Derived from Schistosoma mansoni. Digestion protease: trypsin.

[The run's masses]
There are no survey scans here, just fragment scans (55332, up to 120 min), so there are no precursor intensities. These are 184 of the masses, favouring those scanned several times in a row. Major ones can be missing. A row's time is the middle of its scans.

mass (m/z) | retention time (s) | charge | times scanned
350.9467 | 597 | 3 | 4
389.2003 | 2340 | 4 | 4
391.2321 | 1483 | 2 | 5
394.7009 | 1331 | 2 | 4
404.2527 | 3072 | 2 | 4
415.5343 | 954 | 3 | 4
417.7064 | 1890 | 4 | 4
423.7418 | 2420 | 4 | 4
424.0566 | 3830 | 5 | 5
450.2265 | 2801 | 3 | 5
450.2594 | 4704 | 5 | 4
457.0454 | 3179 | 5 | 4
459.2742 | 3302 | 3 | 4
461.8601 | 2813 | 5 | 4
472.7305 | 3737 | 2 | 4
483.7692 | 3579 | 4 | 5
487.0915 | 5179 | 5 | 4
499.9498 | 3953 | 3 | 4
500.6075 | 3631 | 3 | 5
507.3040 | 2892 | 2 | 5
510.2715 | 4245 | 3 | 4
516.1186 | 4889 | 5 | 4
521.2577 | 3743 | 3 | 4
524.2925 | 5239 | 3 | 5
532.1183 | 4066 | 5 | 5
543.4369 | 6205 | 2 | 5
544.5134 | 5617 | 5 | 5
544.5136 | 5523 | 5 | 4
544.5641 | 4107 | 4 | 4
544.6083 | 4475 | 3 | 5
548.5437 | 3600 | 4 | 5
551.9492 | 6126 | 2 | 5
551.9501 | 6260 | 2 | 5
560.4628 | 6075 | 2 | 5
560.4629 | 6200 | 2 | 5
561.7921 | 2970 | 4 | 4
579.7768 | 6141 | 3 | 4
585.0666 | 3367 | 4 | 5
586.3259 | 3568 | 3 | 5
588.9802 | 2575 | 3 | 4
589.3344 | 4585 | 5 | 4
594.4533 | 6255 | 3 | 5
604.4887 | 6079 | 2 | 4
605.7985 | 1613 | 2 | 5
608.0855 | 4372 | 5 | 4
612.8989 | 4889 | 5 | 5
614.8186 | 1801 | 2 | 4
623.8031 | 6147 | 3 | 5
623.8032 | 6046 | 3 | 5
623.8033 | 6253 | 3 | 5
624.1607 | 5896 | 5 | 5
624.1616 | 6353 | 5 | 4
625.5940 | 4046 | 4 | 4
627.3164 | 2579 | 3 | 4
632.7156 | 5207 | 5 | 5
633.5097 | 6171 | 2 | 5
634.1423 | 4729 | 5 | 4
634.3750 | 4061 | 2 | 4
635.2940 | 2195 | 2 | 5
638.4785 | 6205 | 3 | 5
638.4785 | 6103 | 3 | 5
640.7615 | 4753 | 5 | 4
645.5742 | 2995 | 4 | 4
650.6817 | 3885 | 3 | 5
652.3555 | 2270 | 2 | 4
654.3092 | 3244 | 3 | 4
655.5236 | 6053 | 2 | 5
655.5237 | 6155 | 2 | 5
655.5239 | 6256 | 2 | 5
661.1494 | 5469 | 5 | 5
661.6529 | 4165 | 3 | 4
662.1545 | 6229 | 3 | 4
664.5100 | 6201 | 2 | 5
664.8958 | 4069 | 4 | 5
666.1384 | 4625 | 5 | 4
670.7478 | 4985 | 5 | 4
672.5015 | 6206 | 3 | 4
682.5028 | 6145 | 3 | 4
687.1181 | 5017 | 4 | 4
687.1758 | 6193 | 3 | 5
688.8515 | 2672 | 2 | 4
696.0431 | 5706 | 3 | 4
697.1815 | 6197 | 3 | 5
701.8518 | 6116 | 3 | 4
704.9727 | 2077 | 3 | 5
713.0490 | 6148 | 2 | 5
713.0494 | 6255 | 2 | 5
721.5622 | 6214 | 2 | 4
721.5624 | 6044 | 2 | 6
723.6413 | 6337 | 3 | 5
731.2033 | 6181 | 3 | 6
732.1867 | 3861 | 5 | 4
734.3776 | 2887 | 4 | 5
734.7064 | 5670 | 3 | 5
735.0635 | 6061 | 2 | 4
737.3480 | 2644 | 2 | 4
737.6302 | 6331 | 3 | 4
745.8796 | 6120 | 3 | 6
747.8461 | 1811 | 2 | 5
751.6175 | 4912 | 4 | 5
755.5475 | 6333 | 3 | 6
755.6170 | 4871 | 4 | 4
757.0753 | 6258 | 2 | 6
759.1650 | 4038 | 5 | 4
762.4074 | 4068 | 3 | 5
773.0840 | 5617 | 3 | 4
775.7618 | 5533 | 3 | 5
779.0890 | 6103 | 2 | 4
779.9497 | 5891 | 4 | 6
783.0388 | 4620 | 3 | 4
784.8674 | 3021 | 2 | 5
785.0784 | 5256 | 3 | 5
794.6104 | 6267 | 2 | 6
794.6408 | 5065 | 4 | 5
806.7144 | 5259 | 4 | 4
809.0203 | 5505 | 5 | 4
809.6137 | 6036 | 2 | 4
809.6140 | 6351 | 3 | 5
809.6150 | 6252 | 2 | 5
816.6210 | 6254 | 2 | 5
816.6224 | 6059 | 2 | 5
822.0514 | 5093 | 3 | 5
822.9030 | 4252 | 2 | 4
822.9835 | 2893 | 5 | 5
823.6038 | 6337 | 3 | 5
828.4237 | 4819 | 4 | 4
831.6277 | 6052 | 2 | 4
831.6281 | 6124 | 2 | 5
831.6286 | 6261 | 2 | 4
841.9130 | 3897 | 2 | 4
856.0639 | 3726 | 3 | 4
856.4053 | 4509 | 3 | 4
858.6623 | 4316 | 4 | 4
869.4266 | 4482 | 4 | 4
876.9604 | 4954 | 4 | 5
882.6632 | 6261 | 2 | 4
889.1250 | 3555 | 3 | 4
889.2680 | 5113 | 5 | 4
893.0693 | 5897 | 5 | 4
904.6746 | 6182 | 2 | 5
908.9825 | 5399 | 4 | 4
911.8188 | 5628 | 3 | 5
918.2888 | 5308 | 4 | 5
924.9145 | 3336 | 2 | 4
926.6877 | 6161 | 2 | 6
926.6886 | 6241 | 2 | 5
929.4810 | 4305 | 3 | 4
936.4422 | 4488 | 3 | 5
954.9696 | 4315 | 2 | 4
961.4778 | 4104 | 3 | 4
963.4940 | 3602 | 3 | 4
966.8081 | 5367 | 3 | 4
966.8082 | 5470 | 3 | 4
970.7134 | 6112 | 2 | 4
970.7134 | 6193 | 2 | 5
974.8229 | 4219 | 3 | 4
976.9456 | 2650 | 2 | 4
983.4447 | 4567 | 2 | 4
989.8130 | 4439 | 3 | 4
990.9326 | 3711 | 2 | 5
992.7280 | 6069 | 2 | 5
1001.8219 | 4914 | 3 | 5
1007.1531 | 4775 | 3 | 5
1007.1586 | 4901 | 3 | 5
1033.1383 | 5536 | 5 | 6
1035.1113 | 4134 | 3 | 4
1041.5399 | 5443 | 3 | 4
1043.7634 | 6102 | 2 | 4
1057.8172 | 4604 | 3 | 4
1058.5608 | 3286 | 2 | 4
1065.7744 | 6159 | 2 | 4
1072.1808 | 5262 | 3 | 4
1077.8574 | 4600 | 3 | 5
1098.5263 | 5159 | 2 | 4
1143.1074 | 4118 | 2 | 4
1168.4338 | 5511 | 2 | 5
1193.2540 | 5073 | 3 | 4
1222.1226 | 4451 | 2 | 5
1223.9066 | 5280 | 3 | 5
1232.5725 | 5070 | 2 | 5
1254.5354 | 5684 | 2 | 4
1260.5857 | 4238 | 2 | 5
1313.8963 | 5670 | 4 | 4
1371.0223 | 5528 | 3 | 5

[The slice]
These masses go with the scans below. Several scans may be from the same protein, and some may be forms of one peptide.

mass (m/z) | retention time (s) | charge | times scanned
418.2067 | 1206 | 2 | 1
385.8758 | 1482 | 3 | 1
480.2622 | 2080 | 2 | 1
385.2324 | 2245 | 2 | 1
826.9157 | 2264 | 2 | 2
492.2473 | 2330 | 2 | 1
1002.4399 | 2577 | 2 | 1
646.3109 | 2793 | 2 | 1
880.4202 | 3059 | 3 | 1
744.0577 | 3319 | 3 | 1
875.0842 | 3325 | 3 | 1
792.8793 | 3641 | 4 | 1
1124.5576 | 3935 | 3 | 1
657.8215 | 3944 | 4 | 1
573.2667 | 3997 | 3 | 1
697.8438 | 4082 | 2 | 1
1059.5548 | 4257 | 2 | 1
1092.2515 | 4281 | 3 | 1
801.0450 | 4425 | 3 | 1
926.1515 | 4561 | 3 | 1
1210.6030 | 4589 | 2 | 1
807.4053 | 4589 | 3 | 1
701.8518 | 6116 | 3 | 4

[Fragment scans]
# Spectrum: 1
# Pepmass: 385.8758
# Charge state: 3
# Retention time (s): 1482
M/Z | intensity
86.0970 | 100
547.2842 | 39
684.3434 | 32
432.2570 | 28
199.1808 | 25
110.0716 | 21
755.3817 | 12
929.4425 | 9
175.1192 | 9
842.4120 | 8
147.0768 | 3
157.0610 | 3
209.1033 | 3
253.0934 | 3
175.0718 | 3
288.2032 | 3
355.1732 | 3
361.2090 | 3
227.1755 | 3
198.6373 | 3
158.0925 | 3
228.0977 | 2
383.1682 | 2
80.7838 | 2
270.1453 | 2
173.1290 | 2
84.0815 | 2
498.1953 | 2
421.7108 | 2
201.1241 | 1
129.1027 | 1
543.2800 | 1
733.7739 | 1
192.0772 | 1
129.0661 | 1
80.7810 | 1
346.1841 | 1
Fragment assignments:
m/z 86.0970: Imm-L/I
m/z 110.0716: Imm-H
m/z 147.0768: internal-SS-CO
m/z 157.0610: internal-SS-H2O
m/z 158.0925: y1-NH3
m/z 173.1290: internal-LS-CO
m/z 175.0718: internal-SS
m/z 175.1192: y1
m/z 199.1808: a2
m/z 201.1241: internal-LS
m/z 209.1033: internal-AH
m/z 227.1755: b2
m/z 253.0934: internal-HD
m/z 288.2032: y2
m/z 383.1682: internal-SSAH
m/z 421.7108: y8++
m/z 432.2570: y4
m/z 547.2842: y5
m/z 684.3434: y6
m/z 755.3817: y7
m/z 842.4120: y8
m/z 929.4425: y9
Sequence: LLSSAHDGSIR - very high
Protein: WD-repeat protein, putative (A0A3Q0KHR2)

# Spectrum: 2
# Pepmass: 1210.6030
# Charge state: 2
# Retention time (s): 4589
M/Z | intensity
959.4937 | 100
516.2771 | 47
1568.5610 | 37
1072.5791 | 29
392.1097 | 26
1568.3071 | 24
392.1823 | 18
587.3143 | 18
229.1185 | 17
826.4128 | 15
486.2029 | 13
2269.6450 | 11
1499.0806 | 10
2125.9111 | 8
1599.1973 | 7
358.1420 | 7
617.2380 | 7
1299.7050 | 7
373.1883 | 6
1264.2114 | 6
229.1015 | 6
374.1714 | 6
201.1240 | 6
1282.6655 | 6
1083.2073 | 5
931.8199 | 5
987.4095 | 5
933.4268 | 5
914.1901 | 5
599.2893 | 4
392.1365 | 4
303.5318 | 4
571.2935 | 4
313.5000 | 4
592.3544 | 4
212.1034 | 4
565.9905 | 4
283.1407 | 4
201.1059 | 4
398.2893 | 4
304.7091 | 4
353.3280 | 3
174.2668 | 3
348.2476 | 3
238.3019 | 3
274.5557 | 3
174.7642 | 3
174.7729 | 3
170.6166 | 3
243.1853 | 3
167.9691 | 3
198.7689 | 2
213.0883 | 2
Fragment assignments:
m/z 201.1059: internal-MP-CO
m/z 201.1240: a2
m/z 212.1034: internal-PN
m/z 229.1015: internal-MP
m/z 229.1185: b2
m/z 283.1407: internal-APN
m/z 358.1420: internal-PME
m/z 373.1883: internal-PFQ
m/z 374.1714: b3-H2O
m/z 392.1823: b3
m/z 486.2029: internal-PMEQ
m/z 516.2771: y5
m/z 587.3143: y6
m/z 599.2893: internal-PMEQL
m/z 959.4937: y9
m/z 1072.5791: y10
m/z 1299.7050: y12
Sequence: EVYMPMEQLNILPFQAPNASK - high
Protein: Eukaryotic translation initiation factor 2c,putative (A0A5K4EIZ2)

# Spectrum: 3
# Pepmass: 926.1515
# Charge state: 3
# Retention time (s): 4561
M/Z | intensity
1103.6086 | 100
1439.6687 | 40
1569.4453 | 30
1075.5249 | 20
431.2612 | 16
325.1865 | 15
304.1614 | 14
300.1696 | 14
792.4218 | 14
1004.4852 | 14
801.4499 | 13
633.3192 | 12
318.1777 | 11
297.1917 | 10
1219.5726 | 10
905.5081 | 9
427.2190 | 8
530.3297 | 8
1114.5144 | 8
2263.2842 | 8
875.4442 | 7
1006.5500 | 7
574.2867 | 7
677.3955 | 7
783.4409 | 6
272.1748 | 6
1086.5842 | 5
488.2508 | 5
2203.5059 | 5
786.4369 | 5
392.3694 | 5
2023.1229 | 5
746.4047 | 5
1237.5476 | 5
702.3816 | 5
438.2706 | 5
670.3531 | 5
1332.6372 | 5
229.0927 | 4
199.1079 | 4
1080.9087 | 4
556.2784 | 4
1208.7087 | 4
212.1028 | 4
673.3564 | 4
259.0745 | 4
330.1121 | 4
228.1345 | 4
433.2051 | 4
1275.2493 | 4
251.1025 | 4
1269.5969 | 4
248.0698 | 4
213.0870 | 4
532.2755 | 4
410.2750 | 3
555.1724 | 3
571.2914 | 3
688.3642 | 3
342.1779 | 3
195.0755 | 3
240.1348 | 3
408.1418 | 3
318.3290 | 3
Fragment assignments:
m/z 199.1079: internal-PT
m/z 212.1028: internal-PGG
m/z 228.1345: internal-NI
m/z 229.0927: internal-NN
m/z 248.0698: internal-SC[+57.0215]
m/z 297.1917: a4
m/z 318.1777: y3
m/z 325.1865: b4
m/z 342.1779: internal-NIN
m/z 410.2750: a5
m/z 427.2190: internal-PTID
m/z 431.2612: y4
m/z 438.2706: b5
m/z 488.2508: internal-PGGIY
m/z 530.3297: y5
m/z 574.2867: internal-PTIDF
m/z 673.3564: internal-PTIDFV
m/z 677.3955: y6
m/z 702.3816: b7
m/z 783.4409: b8-H2O
m/z 792.4218: y7
m/z 801.4499: b8
m/z 905.5081: y8
m/z 1006.5500: y9
m/z 1086.5842: y10-NH3
m/z 1103.6086: y10
m/z 1219.5726: b12
Sequence: LPGGIYTVSC[+57.0215]GNINNLPTIDFVINGK - very high
Protein: Cathepsin D (A01 family) (G4VEV6)
Likely also present: YDEM[+15.9949]VDAMKEVVEM[+15.9949]AEELTVEER (3+), giving y2 304.1614, b3 408.1418, y3 433.2051, y4 532.2755, b4 555.1724, y5 633.3192, y6 746.4047, y7 875.4442, y8 1004.4852, y9 1075.5249

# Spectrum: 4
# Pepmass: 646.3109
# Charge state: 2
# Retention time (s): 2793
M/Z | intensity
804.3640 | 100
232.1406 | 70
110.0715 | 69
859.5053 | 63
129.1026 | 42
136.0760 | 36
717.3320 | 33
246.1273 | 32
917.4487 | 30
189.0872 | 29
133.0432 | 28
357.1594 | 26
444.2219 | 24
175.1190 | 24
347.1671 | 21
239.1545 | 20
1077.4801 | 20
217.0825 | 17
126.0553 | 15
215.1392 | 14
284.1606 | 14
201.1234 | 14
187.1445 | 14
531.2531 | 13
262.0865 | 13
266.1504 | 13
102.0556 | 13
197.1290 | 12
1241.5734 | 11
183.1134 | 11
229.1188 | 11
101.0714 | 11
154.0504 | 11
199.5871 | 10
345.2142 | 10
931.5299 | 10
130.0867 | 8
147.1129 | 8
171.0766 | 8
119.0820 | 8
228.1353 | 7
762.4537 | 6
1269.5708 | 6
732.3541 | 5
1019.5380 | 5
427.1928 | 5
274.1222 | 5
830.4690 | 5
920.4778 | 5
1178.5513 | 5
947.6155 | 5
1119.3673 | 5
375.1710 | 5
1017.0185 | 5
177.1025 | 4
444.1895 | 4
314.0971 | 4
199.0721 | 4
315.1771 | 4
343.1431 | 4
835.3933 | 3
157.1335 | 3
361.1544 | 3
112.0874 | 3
Fragment assignments:
m/z 112.0874: Imm-R-NH3
m/z 133.0432: Imm-C(cam)
m/z 175.1190: y1
m/z 187.1445: a2
m/z 197.1290: b2-H2O
m/z 215.1392: b2
m/z 232.1406: y2
m/z 343.1431: internal-C[+57.0215]IS-H2O
m/z 347.1671: y3
m/z 357.1594: b3-H2O
m/z 361.1544: internal-C[+57.0215]IS
m/z 375.1710: b3
m/z 427.1928: y4-NH3
m/z 444.2219: y4
m/z 531.2531: y5
m/z 717.3320: y6
m/z 804.3640: y7
m/z 917.4487: y8
m/z 1077.4801: y9
Sequence: ITC[+57.0215]ISWSPN[+0.9840]GR - very high
Protein: WD-repeat protein, putative (A0A3Q0KHR2)

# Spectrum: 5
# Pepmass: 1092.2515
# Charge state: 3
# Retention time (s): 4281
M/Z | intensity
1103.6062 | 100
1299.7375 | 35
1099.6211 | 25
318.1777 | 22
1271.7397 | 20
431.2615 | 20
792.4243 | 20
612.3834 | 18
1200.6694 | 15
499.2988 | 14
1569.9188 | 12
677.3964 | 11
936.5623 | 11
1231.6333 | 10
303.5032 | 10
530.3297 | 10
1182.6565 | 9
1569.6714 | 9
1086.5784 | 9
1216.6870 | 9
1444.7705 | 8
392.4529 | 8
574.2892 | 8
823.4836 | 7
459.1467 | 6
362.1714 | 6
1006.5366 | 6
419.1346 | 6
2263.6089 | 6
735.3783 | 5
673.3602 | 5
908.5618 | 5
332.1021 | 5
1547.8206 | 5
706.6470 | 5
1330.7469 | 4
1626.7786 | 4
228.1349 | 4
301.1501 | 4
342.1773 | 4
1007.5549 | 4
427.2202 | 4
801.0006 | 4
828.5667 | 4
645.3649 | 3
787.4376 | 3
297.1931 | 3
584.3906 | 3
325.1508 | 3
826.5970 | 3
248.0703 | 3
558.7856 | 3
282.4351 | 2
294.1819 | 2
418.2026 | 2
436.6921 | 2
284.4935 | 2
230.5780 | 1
Compared with scan 3, the neutral mass is about 498.30 Da heavier. Shared peaks include scan 3's y3, y4, y5, y6, y7 and y10. Moved by the same mass: scan 3's b4 to 823.4836 (b9 here), b5 to 936.5623 (b10 here), b7 to 1200.6694 (b12 here), b8 to 1299.7375 (b13 here).
Fragment assignments:
m/z 228.1349: internal-NI
m/z 248.0703: internal-SC[+57.0215]
m/z 301.1501: y3-NH3
m/z 318.1777: y3
m/z 332.1021: internal-C[+57.0215]GN
m/z 342.1773: internal-NIN
m/z 362.1714: internal-DFV
m/z 419.1346: internal-SC[+57.0215]GN
m/z 427.2202: internal-PTID
m/z 431.2615: y4
m/z 499.2988: b5
m/z 530.3297: y5
m/z 574.2892: internal-PTIDF
m/z 584.3906: a6
m/z 612.3834: b6
m/z 673.3602: internal-PTIDFV
m/z 677.3964: y6
m/z 792.4243: y7
m/z 823.4836: b9
m/z 908.5618: a10
m/z 936.5623: b10
m/z 1086.5784: b21++
m/z 1099.6211: b11
m/z 1103.6062: y10
m/z 1182.6565: b12-H2O
m/z 1200.6694: b12
m/z 1216.6870: y11
m/z 1271.7397: a13
m/z 1299.7375: b13
m/z 1330.7469: y12
m/z 1444.7705: y13
Sequence: LGATRLPGGIYTVSC[+57.0215]GNINNLPTIDFVINGK - very high
Protein: Cathepsin D (A01 family) (G4VEV6)

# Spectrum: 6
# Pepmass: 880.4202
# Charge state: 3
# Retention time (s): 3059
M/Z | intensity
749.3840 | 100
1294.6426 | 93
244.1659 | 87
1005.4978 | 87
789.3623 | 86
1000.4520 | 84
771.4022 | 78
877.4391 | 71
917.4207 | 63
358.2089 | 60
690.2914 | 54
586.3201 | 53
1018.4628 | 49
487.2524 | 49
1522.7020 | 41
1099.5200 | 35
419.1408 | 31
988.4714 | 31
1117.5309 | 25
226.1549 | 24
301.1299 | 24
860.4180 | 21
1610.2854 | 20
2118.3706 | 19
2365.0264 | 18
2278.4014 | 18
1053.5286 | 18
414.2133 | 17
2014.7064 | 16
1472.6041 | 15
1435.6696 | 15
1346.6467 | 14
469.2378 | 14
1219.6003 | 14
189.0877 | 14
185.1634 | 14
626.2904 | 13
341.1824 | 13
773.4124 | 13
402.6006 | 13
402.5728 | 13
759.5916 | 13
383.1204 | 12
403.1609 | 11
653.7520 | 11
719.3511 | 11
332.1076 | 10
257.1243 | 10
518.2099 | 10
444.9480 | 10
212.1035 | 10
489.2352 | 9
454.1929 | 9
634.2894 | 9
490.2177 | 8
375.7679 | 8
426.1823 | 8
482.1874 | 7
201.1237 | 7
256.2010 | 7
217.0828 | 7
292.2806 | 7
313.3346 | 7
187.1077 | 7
Fragment assignments:
m/z 187.1077: internal-VS
m/z 189.0877: internal-ST
m/z 201.1237: internal-TV
m/z 212.1035: internal-NP
m/z 217.0828: internal-TD
m/z 226.1549: y2-H2O
m/z 244.1659: y2
m/z 257.1243: internal-QQ
m/z 301.1299: b2
m/z 332.1076: internal-TDD
m/z 341.1824: y3-NH3
m/z 358.2089: y3
m/z 414.2133: b3
m/z 419.1408: internal-STDD
m/z 469.2378: y4-H2O
m/z 487.2524: y4
m/z 489.2352: internal-LM[+15.9949]EV
m/z 586.3201: y5
m/z 626.2904: b5-CH4SO
m/z 690.2914: b5
m/z 749.3840: y6
m/z 789.3623: b6
m/z 860.4180: y7-NH3
m/z 877.4391: y7
m/z 917.4207: b7
m/z 988.4714: y8-NH3
m/z 1000.4520: b8-H2O
m/z 1005.4978: y8
m/z 1018.4628: b8
m/z 1099.5200: b9-H2O
m/z 1117.5309: b9
m/z 1219.6003: y10
m/z 1435.6696: y12
m/z 1522.7020: y13
Sequence: YHLM[+15.9949]EVQTVSTDDVQQYVENPK - high
Protein: Eukaryotic translation initiation factor 2c,putative (A0A5K4EIZ2)

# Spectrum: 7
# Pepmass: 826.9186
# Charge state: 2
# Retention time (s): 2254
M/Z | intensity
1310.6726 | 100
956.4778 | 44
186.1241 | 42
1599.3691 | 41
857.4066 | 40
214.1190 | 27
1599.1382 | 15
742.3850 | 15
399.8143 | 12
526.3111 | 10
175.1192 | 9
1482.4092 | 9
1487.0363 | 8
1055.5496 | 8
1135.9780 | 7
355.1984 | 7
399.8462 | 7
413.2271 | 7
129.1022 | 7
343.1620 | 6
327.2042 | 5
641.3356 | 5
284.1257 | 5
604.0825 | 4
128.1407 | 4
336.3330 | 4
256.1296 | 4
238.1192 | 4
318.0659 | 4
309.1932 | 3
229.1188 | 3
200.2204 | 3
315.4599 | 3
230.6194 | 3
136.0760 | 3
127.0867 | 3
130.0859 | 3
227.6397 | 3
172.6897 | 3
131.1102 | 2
Fragment assignments:
m/z 175.1192: y1
m/z 186.1241: a2
m/z 214.1190: b2
m/z 229.1188: internal-VE
m/z 238.1192: internal-PGT-H2O
m/z 256.1296: internal-PGT
m/z 284.1257: internal-EPG
m/z 343.1620: b3
m/z 355.1984: internal-PGTV
m/z 413.2271: y3
m/z 526.3111: y4
m/z 641.3356: y5
m/z 742.3850: y6
m/z 857.4066: y7
m/z 956.4778: y8
m/z 1055.5496: y9
m/z 1310.6726: y12
Sequence: NVEPGTVVDTDITHR - very high
Protein: Eukaryotic translation initiation factor 2c,putative (A0A5K4EIZ2)

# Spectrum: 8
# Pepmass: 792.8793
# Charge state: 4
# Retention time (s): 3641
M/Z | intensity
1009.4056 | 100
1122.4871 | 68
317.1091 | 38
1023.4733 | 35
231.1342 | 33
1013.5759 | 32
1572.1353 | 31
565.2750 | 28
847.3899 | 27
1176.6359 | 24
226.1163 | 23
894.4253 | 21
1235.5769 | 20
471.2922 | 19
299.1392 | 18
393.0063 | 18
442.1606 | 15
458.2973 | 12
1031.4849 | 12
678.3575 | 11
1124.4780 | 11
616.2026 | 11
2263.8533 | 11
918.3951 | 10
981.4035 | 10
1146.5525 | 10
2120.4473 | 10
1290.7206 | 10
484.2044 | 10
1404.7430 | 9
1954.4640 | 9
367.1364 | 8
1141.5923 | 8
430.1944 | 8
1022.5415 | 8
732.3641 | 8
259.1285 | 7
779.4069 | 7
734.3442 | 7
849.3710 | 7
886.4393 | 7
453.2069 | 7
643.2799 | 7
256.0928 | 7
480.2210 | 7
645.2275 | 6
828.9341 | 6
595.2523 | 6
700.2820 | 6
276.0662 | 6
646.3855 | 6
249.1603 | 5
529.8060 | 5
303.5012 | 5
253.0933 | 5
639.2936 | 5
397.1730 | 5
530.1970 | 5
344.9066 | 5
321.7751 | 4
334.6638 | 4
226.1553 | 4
Fragment assignments:
m/z 367.1364: internal-DGGH
m/z 397.1730: b4
m/z 453.2069: internal-DSLH
m/z 471.2922: y5
m/z 484.2044: b5
m/z 734.3442: b7
m/z 849.3710: b8
m/z 981.4035: a9
m/z 1009.4056: b9
m/z 1013.5759: y10
m/z 1122.4871: b10
m/z 1176.6359: y11
m/z 1235.5769: b11
m/z 1404.7430: y13
Sequence: [-17.0265]-QVADSLHDC[+57.0215]IIYDGGHDIYSADRLPGIGK - high
Protein: Eukaryotic translation initiation factor 2c,putative (A0A5K4EIZ2)
Likely also present: SNDLPTPC[+57.0215]DQDIEDTIEFNR (3+), giving b3 317.1091, b4 430.1944, y4 565.2750, y5 678.3575, y6 779.4069, y7 894.4253, y8 1023.4733

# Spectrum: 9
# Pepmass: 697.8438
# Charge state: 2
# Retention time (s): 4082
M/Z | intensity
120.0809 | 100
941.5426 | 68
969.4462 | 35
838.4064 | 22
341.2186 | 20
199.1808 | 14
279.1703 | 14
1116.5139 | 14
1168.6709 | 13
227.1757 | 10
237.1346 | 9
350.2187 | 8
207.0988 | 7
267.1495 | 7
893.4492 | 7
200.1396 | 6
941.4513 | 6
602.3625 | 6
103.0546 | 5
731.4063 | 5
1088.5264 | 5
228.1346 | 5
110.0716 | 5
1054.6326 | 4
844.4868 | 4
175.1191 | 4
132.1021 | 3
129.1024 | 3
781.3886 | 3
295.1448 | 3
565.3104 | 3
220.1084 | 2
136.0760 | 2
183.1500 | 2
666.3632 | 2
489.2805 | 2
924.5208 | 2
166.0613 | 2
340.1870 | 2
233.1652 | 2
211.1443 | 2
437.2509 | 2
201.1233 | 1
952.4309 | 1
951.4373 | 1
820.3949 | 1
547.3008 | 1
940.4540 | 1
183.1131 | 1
Fragment assignments:
m/z 110.0716: Imm-H
m/z 120.0809: Imm-F
m/z 132.1021: y1
m/z 183.1131: internal-IS-H2O
m/z 201.1233: internal-IS
m/z 237.1346: b2
m/z 267.1495: internal-FF-CO
m/z 279.1703: y2
m/z 295.1448: internal-FF
m/z 350.2187: b3
m/z 437.2509: b4
m/z 547.3008: b5-H2O
m/z 565.3104: b5
m/z 666.3632: b6
m/z 781.3886: b7
m/z 820.3949: b8-H2O
m/z 838.4064: b8
m/z 941.4513: a9
m/z 951.4373: b9-H2O
m/z 969.4462: b9
m/z 1088.5264: a10
m/z 1116.5139: b10
Sequence: VHISQTDGMFFL - very high
Protein: Eukaryotic translation initiation factor 2c,putative (A0A5K4EIZ2)
Likely also present: LINLPLELSNIR (2+), giving y1 175.1191, b2 227.1757, b3 341.2186, y4 489.2805, y5 602.3625, y6 731.4063, y7 844.4868, y8 941.5426, y9 1054.6326, y10 1168.6709

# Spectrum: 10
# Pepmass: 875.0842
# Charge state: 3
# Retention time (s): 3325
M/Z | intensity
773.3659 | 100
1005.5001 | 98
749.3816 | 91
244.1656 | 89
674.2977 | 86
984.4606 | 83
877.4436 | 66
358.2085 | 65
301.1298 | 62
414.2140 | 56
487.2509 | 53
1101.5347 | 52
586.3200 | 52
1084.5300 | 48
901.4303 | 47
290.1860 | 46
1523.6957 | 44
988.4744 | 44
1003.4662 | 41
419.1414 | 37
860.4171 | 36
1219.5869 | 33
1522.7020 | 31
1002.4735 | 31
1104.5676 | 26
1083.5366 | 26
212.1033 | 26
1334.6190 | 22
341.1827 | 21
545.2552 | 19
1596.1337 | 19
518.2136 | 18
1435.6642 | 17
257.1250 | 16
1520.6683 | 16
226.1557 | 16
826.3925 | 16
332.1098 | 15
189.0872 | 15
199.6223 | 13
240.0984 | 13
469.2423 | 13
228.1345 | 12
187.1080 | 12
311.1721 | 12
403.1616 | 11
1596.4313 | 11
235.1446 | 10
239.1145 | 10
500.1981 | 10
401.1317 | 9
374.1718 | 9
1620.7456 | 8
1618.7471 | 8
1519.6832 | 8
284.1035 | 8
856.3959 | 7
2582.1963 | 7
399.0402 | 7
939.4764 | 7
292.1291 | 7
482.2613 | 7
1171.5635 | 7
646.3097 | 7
Against scan 6, this peptide measures about 16.01 Da lighter. The peaks in common include that scan's y4, y5, y6, y7, y8, y10, y12 and y13. Shifted by that mass: that scan's b5 to 674.2977, b6 to 773.3659, b7 to 901.4303, b8 to 1002.4735, b9 to 1101.5347.
Fragment assignments:
m/z 187.1080: internal-VS
m/z 189.0872: internal-ST
m/z 212.1033: internal-NP
m/z 226.1557: y2-H2O
m/z 228.1345: internal-VQ
m/z 244.1656: y2
m/z 257.1250: internal-QQ
m/z 292.1291: internal-QY
m/z 301.1298: b2
m/z 332.1098: internal-TDD
m/z 341.1827: y3-NH3
m/z 358.2085: y3
m/z 374.1718: internal-LME
m/z 414.2140: b3
m/z 419.1414: internal-STDD
m/z 469.2423: y4-H2O
m/z 487.2509: y4
m/z 545.2552: b4
m/z 586.3200: y5
m/z 674.2977: b5
m/z 749.3816: y6
m/z 773.3659: b6
m/z 860.4171: y7-NH3
m/z 877.4436: y7
m/z 901.4303: b7
m/z 984.4606: b8-H2O
m/z 988.4744: y8-NH3
m/z 1002.4735: b8
m/z 1005.5001: y8
m/z 1083.5366: b9-H2O
m/z 1101.5347: b9
m/z 1104.5676: y9
m/z 1219.5869: y10
m/z 1334.6190: y11
m/z 1435.6642: y12
m/z 1519.6832: b13
m/z 1522.7020: y13
m/z 1523.6957: y13 13C
m/z 1618.7471: b14
Sequence: YHLMEVQTVSTDDVQQYVENPK - very high
Protein: Eukaryotic translation initiation factor 2c,putative (A0A5K4EIZ2)

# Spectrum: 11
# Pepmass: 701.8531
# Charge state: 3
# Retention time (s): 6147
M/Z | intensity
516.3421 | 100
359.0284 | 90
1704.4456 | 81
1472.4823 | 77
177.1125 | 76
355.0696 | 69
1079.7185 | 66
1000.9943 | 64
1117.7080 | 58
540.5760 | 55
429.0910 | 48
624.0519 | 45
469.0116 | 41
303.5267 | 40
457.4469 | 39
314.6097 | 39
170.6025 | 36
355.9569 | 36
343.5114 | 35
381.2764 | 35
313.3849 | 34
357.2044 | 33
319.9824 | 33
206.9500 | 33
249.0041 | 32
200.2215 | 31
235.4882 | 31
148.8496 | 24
Fragment assignments: no ion series assigned
Sequence: no reliable match

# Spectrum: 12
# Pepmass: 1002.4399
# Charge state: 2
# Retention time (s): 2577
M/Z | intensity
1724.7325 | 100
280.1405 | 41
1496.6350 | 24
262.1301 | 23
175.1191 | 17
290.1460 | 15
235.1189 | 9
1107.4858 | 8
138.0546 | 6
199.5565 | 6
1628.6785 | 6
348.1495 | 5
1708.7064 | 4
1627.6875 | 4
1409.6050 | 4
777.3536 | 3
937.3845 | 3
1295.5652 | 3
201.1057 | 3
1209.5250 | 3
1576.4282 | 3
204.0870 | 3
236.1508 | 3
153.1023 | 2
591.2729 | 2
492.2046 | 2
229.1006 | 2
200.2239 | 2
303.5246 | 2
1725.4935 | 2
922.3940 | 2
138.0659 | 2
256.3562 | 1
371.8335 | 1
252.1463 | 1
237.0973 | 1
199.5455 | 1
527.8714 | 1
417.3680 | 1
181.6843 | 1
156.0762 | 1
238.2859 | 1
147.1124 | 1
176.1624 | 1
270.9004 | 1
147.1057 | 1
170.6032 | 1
Fragment assignments:
m/z 175.1191: y1
m/z 201.1057: internal-PM-CO
m/z 229.1006: internal-PM
m/z 235.1189: internal-HP
m/z 252.1463: a3
m/z 262.1301: b3-H2O
m/z 280.1405: b3
m/z 290.1460: y2
m/z 492.2046: y4
m/z 591.2729: y5
m/z 777.3536: y6
m/z 922.3940: y16-H2O++
m/z 937.3845: y7
m/z 1107.4858: y9
m/z 1209.5250: b12-H2O
m/z 1295.5652: y11
m/z 1409.6050: y12
m/z 1496.6350: y13
m/z 1627.6875: y14
m/z 1628.6785: y14 13C
m/z 1724.7325: y15
Sequence: AAHPMSNSTGLC[+57.0215]WVSDDR - very high
Protein: WD-repeat protein, putative (A0A3Q0KHR2)

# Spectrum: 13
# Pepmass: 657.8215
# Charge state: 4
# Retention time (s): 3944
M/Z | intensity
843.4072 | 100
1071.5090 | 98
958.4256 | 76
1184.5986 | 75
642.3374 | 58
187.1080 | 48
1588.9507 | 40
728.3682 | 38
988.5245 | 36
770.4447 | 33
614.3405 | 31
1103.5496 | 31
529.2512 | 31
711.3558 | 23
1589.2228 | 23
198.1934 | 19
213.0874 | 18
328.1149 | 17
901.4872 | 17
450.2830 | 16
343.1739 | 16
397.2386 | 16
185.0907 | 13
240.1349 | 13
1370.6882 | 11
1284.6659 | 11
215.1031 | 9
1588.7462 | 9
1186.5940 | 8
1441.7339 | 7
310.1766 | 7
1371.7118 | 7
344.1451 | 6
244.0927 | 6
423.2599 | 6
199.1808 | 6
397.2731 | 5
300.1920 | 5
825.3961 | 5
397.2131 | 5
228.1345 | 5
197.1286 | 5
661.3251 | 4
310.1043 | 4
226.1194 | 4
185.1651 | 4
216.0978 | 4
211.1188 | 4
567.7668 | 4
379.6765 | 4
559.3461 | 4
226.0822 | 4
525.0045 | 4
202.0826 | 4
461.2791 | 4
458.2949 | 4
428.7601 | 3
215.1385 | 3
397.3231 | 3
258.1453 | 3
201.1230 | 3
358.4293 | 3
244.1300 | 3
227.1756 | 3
Fragment assignments:
m/z 187.1080: internal-SV
m/z 199.1808: internal-LL-CO
m/z 201.1230: internal-LS
m/z 202.0826: internal-SN
m/z 211.1188: b2-NH3
m/z 216.0978: internal-NT
m/z 226.0822: internal-NE-H2O
m/z 227.1756: internal-LL
m/z 240.1349: internal-ASV-H2O
m/z 244.0927: internal-NE
m/z 258.1453: internal-ASV
m/z 300.1920: internal-SVL
m/z 343.1739: b3
m/z 344.1451: internal-LDD
m/z 450.2830: y3
m/z 529.2512: b4
m/z 614.3405: a5
m/z 642.3374: b5
m/z 711.3558: b6-H2O
m/z 728.3682: y5
m/z 825.3961: b7-H2O
m/z 843.4072: b7
m/z 958.4256: y7
m/z 1071.5090: y8
m/z 1184.5986: y9
m/z 1370.6882: y11
m/z 1441.7339: y12
Sequence: ARDWLSNTNEASVLLDDYDRFK - very high
Protein: Eukaryotic translation initiation factor 2c,putative (A0A5K4EIZ2)
Likely also present: DPDSMSFLLYK (2+), giving b2 213.0874, y2 310.1766, b3 328.1149, y3 423.2599, y6 770.4447, y7 901.4872, y9 1103.5496

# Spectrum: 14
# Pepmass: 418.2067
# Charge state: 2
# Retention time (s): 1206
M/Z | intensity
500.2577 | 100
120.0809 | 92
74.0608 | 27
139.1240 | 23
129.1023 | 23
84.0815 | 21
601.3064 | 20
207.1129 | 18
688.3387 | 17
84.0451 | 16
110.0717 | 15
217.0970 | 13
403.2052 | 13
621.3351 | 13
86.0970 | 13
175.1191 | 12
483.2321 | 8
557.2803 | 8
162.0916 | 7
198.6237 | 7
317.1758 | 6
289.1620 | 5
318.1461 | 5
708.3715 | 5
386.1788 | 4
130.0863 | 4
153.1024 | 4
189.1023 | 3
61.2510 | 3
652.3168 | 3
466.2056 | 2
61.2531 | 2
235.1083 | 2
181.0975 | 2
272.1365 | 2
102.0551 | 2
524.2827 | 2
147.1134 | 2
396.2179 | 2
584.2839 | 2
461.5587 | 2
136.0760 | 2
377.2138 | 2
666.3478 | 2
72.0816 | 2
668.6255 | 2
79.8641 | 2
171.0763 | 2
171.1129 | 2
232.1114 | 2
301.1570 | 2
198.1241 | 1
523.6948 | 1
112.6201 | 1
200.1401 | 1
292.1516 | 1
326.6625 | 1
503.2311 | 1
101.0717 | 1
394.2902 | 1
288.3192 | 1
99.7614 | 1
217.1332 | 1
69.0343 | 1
Fragment assignments:
m/z 74.0608: Imm-T
m/z 120.0809: Imm-F
m/z 175.1191: y1
m/z 207.1129: a2
m/z 217.0970: b2-H2O
m/z 235.1083: b2
m/z 272.1365: y2-NH3
m/z 289.1620: y2
m/z 292.1516: y5-H2O++
m/z 301.1570: y5++
m/z 318.1461: b3-H2O
m/z 386.1788: y3-NH3
m/z 403.2052: y3
m/z 483.2321: y4-NH3
m/z 500.2577: y4
m/z 584.2839: y5-NH3
m/z 601.3064: y5
m/z 688.3387: y6
Sequence: FSTPNNR - very high
Protein: WD-repeat protein, putative (A0A3Q0KHR2)

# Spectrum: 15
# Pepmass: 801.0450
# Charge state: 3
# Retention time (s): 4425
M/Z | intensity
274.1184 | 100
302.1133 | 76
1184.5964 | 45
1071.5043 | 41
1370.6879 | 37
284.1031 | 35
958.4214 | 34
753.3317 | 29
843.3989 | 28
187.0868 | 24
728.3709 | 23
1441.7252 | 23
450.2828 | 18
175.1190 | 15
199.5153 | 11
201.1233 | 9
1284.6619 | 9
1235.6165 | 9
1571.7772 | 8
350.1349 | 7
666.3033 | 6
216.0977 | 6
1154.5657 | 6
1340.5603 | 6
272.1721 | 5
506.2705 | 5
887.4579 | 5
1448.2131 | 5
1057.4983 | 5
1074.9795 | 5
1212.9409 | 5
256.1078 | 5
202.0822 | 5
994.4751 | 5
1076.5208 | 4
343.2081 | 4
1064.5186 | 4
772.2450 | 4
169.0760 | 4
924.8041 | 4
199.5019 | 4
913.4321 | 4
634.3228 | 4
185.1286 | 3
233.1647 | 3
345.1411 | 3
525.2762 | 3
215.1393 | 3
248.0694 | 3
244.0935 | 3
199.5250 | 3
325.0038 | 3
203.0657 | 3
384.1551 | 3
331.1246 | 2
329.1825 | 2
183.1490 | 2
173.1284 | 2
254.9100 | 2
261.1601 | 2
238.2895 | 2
Compared with scan 13, this peptide measures about 227.14 Da lighter. The peaks in common include scan 13's y3, y5, y7, y8, y9, y11 and y12. Moved by the same mass: scan 13's b4 to 302.1133 (b2 here).
Fragment assignments:
m/z 173.1284: internal-LS-CO
m/z 201.1233: internal-LS
m/z 202.0822: internal-SN
m/z 216.0977: internal-NT
m/z 244.0935: internal-NE
m/z 274.1184: a2
m/z 284.1031: b2-H2O
m/z 302.1133: b2
m/z 345.1411: internal-TNE
m/z 450.2828: y3
m/z 728.3709: y5
m/z 843.3989: y6
m/z 958.4214: y7
m/z 1071.5043: y8
m/z 1184.5964: y9
m/z 1370.6879: y11
m/z 1441.7252: y12
Sequence: DWLSNTNEASVLLDDYDRFK - high
Protein: Eukaryotic translation initiation factor 2c,putative (A0A5K4EIZ2)
Likely also present: SDFLYALEHDVKPAFGASEEELSC[+57.0215]YAPR (4+), giving y1 175.1190, b2 203.0657, y2 272.1721, y3 343.2081, b3 350.1349, y4 506.2705, y5 666.3033, y6 753.3317

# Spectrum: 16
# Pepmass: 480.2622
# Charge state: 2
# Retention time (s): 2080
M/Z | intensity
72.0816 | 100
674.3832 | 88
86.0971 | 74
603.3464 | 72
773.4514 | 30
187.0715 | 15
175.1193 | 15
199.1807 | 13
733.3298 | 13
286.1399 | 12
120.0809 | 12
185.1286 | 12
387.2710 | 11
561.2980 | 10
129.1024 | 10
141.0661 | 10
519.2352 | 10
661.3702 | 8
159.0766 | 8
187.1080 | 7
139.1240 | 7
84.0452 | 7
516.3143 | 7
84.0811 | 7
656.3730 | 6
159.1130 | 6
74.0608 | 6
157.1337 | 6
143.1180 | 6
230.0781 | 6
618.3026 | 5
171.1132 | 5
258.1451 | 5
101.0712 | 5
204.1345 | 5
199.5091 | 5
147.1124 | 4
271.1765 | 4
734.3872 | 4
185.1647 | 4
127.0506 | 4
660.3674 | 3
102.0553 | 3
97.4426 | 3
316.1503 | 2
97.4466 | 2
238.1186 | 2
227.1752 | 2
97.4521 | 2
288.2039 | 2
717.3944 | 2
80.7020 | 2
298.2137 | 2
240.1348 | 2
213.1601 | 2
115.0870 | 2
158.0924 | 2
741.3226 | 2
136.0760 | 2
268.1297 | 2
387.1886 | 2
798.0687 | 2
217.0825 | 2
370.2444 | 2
Fragment assignments:
m/z 72.0816: Imm-V
m/z 84.0452: Imm-E-H2O
m/z 86.0971: Imm-L/I
m/z 102.0553: Imm-E
m/z 143.1180: internal-VA-CO
m/z 158.0924: y1-NH3
m/z 159.0766: a2
m/z 171.1132: internal-VA
m/z 175.1193: y1
m/z 185.1647: internal-VI-CO
m/z 187.0715: b2
m/z 213.1601: internal-VI
m/z 217.0825: internal-SE
m/z 258.1451: a3
m/z 268.1297: b3-H2O
m/z 271.1765: y2-NH3
m/z 286.1399: b3
m/z 288.2039: y2
m/z 316.1503: internal-SEV
m/z 370.2444: y3-NH3
m/z 387.1886: internal-VASE
m/z 387.2710: y3
m/z 516.3143: y4
m/z 603.3464: y5
m/z 656.3730: y6-H2O
m/z 674.3832: y6
m/z 773.4514: y7
Sequence: ADVASEVIR - very high
Protein: Eukaryotic translation initiation factor 2c,putative (A0A5K4EIZ2)

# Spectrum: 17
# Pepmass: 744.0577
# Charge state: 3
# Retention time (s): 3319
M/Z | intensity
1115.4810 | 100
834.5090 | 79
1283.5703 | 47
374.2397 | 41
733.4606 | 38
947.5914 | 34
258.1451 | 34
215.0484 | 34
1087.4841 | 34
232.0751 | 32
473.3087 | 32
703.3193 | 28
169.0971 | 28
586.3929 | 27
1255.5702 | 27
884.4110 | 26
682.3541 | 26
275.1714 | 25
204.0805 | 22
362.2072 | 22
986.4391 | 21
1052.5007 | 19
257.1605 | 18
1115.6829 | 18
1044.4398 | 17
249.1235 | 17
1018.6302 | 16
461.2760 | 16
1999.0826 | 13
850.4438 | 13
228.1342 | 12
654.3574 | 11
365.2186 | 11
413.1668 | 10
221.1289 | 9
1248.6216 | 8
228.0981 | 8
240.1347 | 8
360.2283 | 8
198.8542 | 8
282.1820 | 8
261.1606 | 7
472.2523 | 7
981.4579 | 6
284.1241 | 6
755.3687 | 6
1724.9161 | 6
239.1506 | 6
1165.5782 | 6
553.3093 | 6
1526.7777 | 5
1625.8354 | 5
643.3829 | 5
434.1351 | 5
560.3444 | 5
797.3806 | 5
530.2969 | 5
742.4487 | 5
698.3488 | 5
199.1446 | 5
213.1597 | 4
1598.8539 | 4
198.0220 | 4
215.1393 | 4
Fragment assignments:
m/z 169.0971: internal-PA
m/z 199.1446: internal-VV
m/z 204.0805: a2
m/z 213.1597: internal-IV
m/z 215.1393: internal-IT
m/z 221.1289: internal-TF-CO
m/z 228.1342: internal-VQ
m/z 232.0751: b2
m/z 249.1235: internal-TF
m/z 257.1605: y2-H2O
m/z 258.1451: y2-NH3
m/z 261.1606: internal-FI
m/z 275.1714: y2
m/z 282.1820: internal-PAI
m/z 284.1241: internal-PGE
m/z 360.2283: internal-FIV
m/z 362.2072: internal-ITF
m/z 374.2397: y3
m/z 413.1668: internal-PGEE
m/z 434.1351: b4
m/z 461.2760: internal-TFIV
m/z 472.2523: internal-SDIR
m/z 473.3087: y4
m/z 530.2969: internal-PAITF
m/z 586.3929: y5
m/z 643.3829: internal-PAITFI
m/z 703.3193: b6
m/z 733.4606: y6
m/z 834.5090: y7
m/z 947.5914: y8
m/z 986.4391: b9
m/z 1018.6302: y9
m/z 1087.4841: a10
m/z 1115.4810: b10
m/z 1115.6829: y10
m/z 1255.5702: a12
m/z 1283.5703: b12
m/z 1999.0826: y18
Sequence: AC[+57.0215]SDIRPGEEPAITFIVVQK - very high
Protein: Eukaryotic translation initiation factor 2c,putative (A0A5K4EIZ2)

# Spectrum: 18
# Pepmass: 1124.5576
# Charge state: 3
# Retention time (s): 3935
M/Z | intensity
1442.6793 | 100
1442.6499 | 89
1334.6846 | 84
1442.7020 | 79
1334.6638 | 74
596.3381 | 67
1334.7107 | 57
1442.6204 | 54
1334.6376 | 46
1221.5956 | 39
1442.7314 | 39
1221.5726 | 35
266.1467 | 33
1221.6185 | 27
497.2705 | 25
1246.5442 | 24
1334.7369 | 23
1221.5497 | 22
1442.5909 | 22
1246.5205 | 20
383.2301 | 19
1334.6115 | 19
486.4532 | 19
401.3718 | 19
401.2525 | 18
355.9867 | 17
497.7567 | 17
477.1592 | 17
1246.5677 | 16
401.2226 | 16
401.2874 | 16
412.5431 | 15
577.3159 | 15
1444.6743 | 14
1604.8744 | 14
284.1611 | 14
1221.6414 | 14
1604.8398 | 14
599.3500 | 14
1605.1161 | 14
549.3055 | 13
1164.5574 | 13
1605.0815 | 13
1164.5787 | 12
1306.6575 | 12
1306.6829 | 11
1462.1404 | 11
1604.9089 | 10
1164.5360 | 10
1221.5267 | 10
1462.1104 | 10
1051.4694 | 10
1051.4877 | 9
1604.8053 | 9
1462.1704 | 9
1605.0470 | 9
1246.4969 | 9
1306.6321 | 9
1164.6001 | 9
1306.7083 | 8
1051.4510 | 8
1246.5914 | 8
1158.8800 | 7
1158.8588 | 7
Fragment assignments:
m/z 577.3159: y5
m/z 1051.4877: b9
m/z 1164.5574: b10
m/z 1221.5956: b11
m/z 1246.5442: y10
m/z 1306.6829: a12
m/z 1334.6638: b12
m/z 1442.6793: y12
Sequence: LLSQEHDNNLGIPSVVNVPVSC[+57.0215]C[+57.0215]VYSLETK - low
Protein: Tetraspanin, putative (A0A3Q0KTM5), if the peptide is right

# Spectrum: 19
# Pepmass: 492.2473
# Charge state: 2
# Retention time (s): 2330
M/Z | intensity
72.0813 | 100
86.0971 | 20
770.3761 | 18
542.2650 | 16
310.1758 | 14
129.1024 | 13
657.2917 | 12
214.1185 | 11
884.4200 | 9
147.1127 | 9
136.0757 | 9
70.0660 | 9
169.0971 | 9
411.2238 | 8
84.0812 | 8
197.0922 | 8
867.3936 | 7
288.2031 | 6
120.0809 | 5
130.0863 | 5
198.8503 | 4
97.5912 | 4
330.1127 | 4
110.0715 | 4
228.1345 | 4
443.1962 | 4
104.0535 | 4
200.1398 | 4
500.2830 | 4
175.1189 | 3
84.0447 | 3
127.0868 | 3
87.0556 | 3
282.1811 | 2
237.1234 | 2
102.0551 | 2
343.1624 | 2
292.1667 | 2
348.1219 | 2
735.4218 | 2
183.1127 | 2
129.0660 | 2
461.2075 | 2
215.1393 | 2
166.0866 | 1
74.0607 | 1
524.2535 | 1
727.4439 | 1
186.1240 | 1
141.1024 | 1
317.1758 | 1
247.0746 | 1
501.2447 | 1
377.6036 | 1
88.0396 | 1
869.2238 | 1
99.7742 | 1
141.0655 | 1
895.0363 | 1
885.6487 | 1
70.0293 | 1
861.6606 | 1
Fragment assignments:
m/z 72.0813: Imm-V
m/z 74.0607: Imm-T
m/z 84.0812: Imm-K-NH3
m/z 86.0971: Imm-L/I
m/z 87.0556: Imm-N
m/z 88.0396: Imm-D
m/z 104.0535: Imm-M
m/z 129.1024: y1-H2O
m/z 130.0863: y1-NH3
m/z 136.0757: Imm-Y
m/z 147.1127: y1
m/z 186.1240: a2
m/z 197.0922: b2-NH3
m/z 200.1398: internal-NL-CO
m/z 214.1185: b2
m/z 228.1345: internal-NL
m/z 247.0746: internal-DM
m/z 292.1667: y2-H2O
m/z 310.1758: y2
m/z 330.1127: internal-DMT-H2O
m/z 343.1624: internal-NLD
m/z 348.1219: internal-DMT
m/z 411.2238: y3
m/z 461.2075: internal-LDMT
m/z 524.2535: y4-H2O
m/z 542.2650: y4
m/z 657.2917: y5
m/z 770.3761: y6
m/z 867.3936: y7-NH3
m/z 884.4200: y7
Sequence: VNLDMTYK - very high
Protein: Eukaryotic translation initiation factor 2c,putative (A0A5K4EIZ2)

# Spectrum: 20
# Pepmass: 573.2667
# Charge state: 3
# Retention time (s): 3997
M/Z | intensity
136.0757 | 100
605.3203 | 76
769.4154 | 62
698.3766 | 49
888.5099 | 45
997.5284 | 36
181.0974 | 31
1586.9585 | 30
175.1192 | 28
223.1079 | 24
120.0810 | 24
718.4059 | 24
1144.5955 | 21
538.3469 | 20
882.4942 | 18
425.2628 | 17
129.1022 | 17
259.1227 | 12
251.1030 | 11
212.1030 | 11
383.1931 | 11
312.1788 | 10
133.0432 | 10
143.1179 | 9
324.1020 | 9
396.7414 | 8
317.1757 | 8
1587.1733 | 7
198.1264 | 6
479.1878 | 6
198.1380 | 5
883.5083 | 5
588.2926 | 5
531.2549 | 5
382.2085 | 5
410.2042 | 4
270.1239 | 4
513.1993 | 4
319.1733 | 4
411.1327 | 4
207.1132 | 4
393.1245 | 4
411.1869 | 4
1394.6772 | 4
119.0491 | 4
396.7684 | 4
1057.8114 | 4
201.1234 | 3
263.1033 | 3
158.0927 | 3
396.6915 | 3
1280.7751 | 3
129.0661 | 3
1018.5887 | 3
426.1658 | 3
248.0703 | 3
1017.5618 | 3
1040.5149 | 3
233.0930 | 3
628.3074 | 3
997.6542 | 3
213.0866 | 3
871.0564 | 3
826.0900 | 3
Fragment assignments:
m/z 120.0810: Imm-F
m/z 133.0432: Imm-C(cam)
m/z 136.0757: Imm-Y
m/z 158.0927: y1-NH3
m/z 175.1192: y1
m/z 223.1079: internal-SY-CO
m/z 233.0930: internal-SY-H2O
m/z 248.0703: internal-C[+57.0215]S
m/z 251.1030: internal-SY
m/z 263.1033: internal-FD
m/z 312.1788: y2
m/z 324.1020: b2
m/z 393.1245: b3-H2O
m/z 411.1327: b3
m/z 425.2628: y3
m/z 426.1658: internal-YFD
m/z 513.1993: internal-SYFD
m/z 538.3469: y4
m/z 698.3766: y5
m/z 769.4154: y6
m/z 882.4942: y7
m/z 997.5284: y8
m/z 1144.5955: y9
Sequence: YC[+57.0215]SYFDIAC[+57.0215]LLHR - very high
Protein: Cathepsin D (A01 family) (G4VEV6)

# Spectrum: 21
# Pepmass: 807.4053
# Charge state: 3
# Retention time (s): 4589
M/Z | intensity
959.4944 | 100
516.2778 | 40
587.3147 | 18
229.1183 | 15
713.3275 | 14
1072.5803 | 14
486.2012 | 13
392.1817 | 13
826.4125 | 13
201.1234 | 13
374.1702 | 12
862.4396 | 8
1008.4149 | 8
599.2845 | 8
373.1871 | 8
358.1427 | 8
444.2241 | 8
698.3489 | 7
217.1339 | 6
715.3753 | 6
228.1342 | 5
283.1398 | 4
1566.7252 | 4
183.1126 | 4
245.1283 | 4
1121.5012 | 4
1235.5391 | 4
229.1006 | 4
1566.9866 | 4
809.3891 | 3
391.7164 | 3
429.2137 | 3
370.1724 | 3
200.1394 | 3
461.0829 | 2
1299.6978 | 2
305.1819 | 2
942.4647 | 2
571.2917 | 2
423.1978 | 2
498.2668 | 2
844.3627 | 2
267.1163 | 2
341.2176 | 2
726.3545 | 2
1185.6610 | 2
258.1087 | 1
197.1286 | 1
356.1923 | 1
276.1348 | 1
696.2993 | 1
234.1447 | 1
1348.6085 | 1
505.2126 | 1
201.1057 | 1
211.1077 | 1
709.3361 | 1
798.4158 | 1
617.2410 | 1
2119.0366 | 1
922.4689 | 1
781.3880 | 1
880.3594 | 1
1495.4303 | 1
Same neutral mass as scan 2, at another charge and at about the same time. Shared peaks include scan 2's b2, b3, y5, y6, y9, y10 and y12.
Fragment assignments:
m/z 200.1394: internal-LN-CO
m/z 201.1057: internal-MP-CO
m/z 201.1234: a2
m/z 211.1077: b2-H2O
m/z 217.1339: internal-PF-CO
m/z 228.1342: internal-LN
m/z 229.1006: internal-MP
m/z 229.1183: b2
m/z 234.1447: y2
m/z 245.1283: internal-PF
m/z 258.1087: internal-EQ
m/z 276.1348: internal-FQ
m/z 283.1398: internal-APN
m/z 305.1819: y3
m/z 341.2176: internal-LNI
m/z 356.1923: internal-QLN
m/z 358.1427: internal-PME
m/z 370.1724: internal-PNAS
m/z 373.1871: internal-PFQ
m/z 374.1702: b3-H2O
m/z 392.1817: b3
m/z 444.2241: internal-PFQA
m/z 486.2012: internal-PMEQ
m/z 498.2668: y5-H2O
m/z 505.2126: b4-H2O
m/z 516.2778: y5
m/z 587.3147: y6
m/z 599.2845: internal-PMEQL
m/z 698.3489: y7-NH3
m/z 713.3275: internal-PMEQLN
m/z 715.3753: y7
m/z 862.4396: y8
m/z 880.3594: b7
m/z 942.4647: y9-NH3
m/z 959.4944: y9
m/z 1008.4149: b8
m/z 1072.5803: y10
m/z 1121.5012: b9
m/z 1185.6610: y11
m/z 1235.5391: b10
m/z 1299.6978: y12
Sequence: EVYMPMEQLNILPFQAPNASK - very high
Protein: Eukaryotic translation initiation factor 2c,putative (A0A5K4EIZ2)

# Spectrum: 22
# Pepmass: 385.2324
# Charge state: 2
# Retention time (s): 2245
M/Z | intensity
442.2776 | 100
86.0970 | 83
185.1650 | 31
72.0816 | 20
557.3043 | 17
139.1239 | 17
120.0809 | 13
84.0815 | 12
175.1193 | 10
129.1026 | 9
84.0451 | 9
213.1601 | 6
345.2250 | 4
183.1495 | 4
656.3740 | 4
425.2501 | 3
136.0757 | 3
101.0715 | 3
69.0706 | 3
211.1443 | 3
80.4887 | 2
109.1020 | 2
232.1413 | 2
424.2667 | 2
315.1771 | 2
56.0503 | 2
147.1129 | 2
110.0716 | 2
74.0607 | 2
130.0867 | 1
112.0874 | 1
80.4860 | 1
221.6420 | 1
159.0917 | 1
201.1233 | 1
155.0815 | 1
Fragment assignments:
m/z 72.0816: Imm-V
m/z 86.0970: Imm-L/I
m/z 112.0874: Imm-R-NH3
m/z 175.1193: y1
m/z 183.1495: internal-PL-CO
m/z 185.1650: a2
m/z 211.1443: internal-PL
m/z 213.1601: b2
m/z 221.6420: y4++
m/z 232.1413: y2
m/z 345.2250: y3
m/z 424.2667: y4-H2O
m/z 425.2501: y4-NH3
m/z 442.2776: y4
m/z 557.3043: y5
m/z 656.3740: y6
Sequence: IVDPLGR - very high
Protein: Eukaryotic translation initiation factor 2c,putative (A0A5K4EIZ2)

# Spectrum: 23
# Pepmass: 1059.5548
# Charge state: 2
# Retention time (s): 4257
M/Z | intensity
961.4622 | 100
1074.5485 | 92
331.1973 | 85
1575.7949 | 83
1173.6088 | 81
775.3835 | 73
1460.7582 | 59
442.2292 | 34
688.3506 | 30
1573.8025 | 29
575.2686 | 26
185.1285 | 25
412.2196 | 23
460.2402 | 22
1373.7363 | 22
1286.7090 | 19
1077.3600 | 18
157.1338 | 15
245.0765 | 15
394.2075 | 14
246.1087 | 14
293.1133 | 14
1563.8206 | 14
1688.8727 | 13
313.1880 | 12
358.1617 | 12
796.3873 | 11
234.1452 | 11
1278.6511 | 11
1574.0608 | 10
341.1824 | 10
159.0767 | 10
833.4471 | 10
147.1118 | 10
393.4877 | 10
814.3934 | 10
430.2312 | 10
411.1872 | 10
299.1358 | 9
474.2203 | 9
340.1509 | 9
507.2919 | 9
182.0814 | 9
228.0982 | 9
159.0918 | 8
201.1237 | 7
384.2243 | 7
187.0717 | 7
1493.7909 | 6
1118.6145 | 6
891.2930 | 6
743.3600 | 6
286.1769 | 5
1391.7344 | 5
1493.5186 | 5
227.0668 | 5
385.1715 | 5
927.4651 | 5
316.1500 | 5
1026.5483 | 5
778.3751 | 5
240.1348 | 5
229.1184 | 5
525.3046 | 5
Fragment assignments:
m/z 147.1118: y1
m/z 157.1338: a2
m/z 159.0767: internal-TG
m/z 159.0918: Imm-W
m/z 185.1285: b2
m/z 201.1237: internal-SI
m/z 227.0668: internal-DE-H2O
m/z 228.0982: internal-TGS-H2O
m/z 229.1184: internal-ID
m/z 234.1452: y2
m/z 245.0765: internal-DE
m/z 246.1087: internal-TGS
m/z 286.1769: b3
m/z 313.1880: y3-H2O
m/z 316.1500: internal-SID
m/z 331.1973: y3
m/z 340.1509: internal-LDE-H2O
m/z 358.1617: internal-LDE
m/z 412.2196: b5-H2O
m/z 430.2312: b5
m/z 442.2292: y4-H2O
m/z 460.2402: y4
m/z 525.3046: b6-H2O
m/z 575.2686: y5
m/z 688.3506: y6
m/z 775.3835: y7
m/z 814.3934: b9-H2O
m/z 961.4622: y8
m/z 1026.5483: b11-H2O
m/z 1074.5485: y9
m/z 1173.6088: y10
m/z 1286.7090: y11
m/z 1373.7363: y12
m/z 1460.7582: y13
m/z 1575.7949: y14
m/z 1688.8727: y15
Sequence: LATGSIDSSIVIWSLDEPSK - very high
Protein: WD-repeat protein, putative (A0A3Q0KHR2)

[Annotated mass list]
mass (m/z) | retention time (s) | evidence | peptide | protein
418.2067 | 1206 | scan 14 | FSTPNNR | WD-repeat protein, putative (A0A3Q0KHR2)
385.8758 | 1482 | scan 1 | LLSSAHDGSIR | WD-repeat protein, putative (A0A3Q0KHR2)
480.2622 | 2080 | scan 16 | ADVASEVIR | Eukaryotic translation initiation factor 2c,putative (A0A5K4EIZ2)
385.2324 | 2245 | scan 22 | IVDPLGR | Eukaryotic translation initiation factor 2c,putative (A0A5K4EIZ2)
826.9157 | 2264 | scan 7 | NVEPGTVVDTDITHR | Eukaryotic translation initiation factor 2c,putative (A0A5K4EIZ2)
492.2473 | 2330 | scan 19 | VNLDMTYK | Eukaryotic translation initiation factor 2c,putative (A0A5K4EIZ2)
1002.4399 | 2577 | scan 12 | AAHPMSNSTGLC[+57.0215]WVSDDR | WD-repeat protein, putative (A0A3Q0KHR2)
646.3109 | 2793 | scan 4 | ITC[+57.0215]ISWSPN[+0.9840]GR | WD-repeat protein, putative (A0A3Q0KHR2)
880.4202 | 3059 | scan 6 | YHLM[+15.9949]EVQTVSTDDVQQYVENPK | Eukaryotic translation initiation factor 2c,putative (A0A5K4EIZ2)
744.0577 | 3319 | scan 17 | AC[+57.0215]SDIRPGEEPAITFIVVQK | Eukaryotic translation initiation factor 2c,putative (A0A5K4EIZ2)
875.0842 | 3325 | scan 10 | YHLMEVQTVSTDDVQQYVENPK | Eukaryotic translation initiation factor 2c,putative (A0A5K4EIZ2)
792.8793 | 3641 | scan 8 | [-17.0265]-QVADSLHDC[+57.0215]IIYDGGHDIYSADRLPGIGK | Eukaryotic translation initiation factor 2c,putative (A0A5K4EIZ2)
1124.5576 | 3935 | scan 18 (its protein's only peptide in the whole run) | LLSQEHDNNLGIPSVVNVPVSC[+57.0215]C[+57.0215]VYSLETK (uncertain) | Tetraspanin, putative (A0A3Q0KTM5), if the peptide is right (rests on one peptide)
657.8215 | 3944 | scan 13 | ARDWLSNTNEASVLLDDYDRFK | Eukaryotic translation initiation factor 2c,putative (A0A5K4EIZ2)
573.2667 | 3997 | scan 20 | YC[+57.0215]SYFDIAC[+57.0215]LLHR | Cathepsin D (A01 family) (G4VEV6)
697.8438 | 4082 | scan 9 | VHISQTDGMFFL | Eukaryotic translation initiation factor 2c,putative (A0A5K4EIZ2)
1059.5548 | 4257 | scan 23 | LATGSIDSSIVIWSLDEPSK | WD-repeat protein, putative (A0A3Q0KHR2)
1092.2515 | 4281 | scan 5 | LGATRLPGGIYTVSC[+57.0215]GNINNLPTIDFVINGK | Cathepsin D (A01 family) (G4VEV6)
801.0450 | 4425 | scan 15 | DWLSNTNEASVLLDDYDRFK | Eukaryotic translation initiation factor 2c,putative (A0A5K4EIZ2)
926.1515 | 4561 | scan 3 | LPGGIYTVSC[+57.0215]GNINNLPTIDFVINGK | Cathepsin D (A01 family) (G4VEV6)
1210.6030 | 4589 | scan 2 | EVYMPMEQLNILPFQAPNASK | Eukaryotic translation initiation factor 2c,putative (A0A5K4EIZ2)
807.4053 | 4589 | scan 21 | EVYMPMEQLNILPFQAPNASK | Eukaryotic translation initiation factor 2c,putative (A0A5K4EIZ2)
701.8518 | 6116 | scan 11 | no label | -

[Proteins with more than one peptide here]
- Scans 1, 4, 12, 14 and 23: 5 peptides of WD-repeat protein, putative (A0A3Q0KHR2). These scans cover residues 332-338, 551-561, 563-582 and 588-616 of its 620 residues.
- Scans 2, 6, 7, 8, 9, 10, 13, 15, 16, 17, 19, 21 and 22: 11 peptides of Eukaryotic translation initiation factor 2c,putative (A0A5K4EIZ2). These scans cover residues 175-203, 212-218, 225-246, 312-319, 422-451, 773-792, 807-821 and 891-924 of its 924 residues.
- Scans 3, 5 and 20: 3 peptides of Cathepsin D (A01 family) (G4VEV6). These scans cover residues 96-108 and 290-320 of its 428 residues.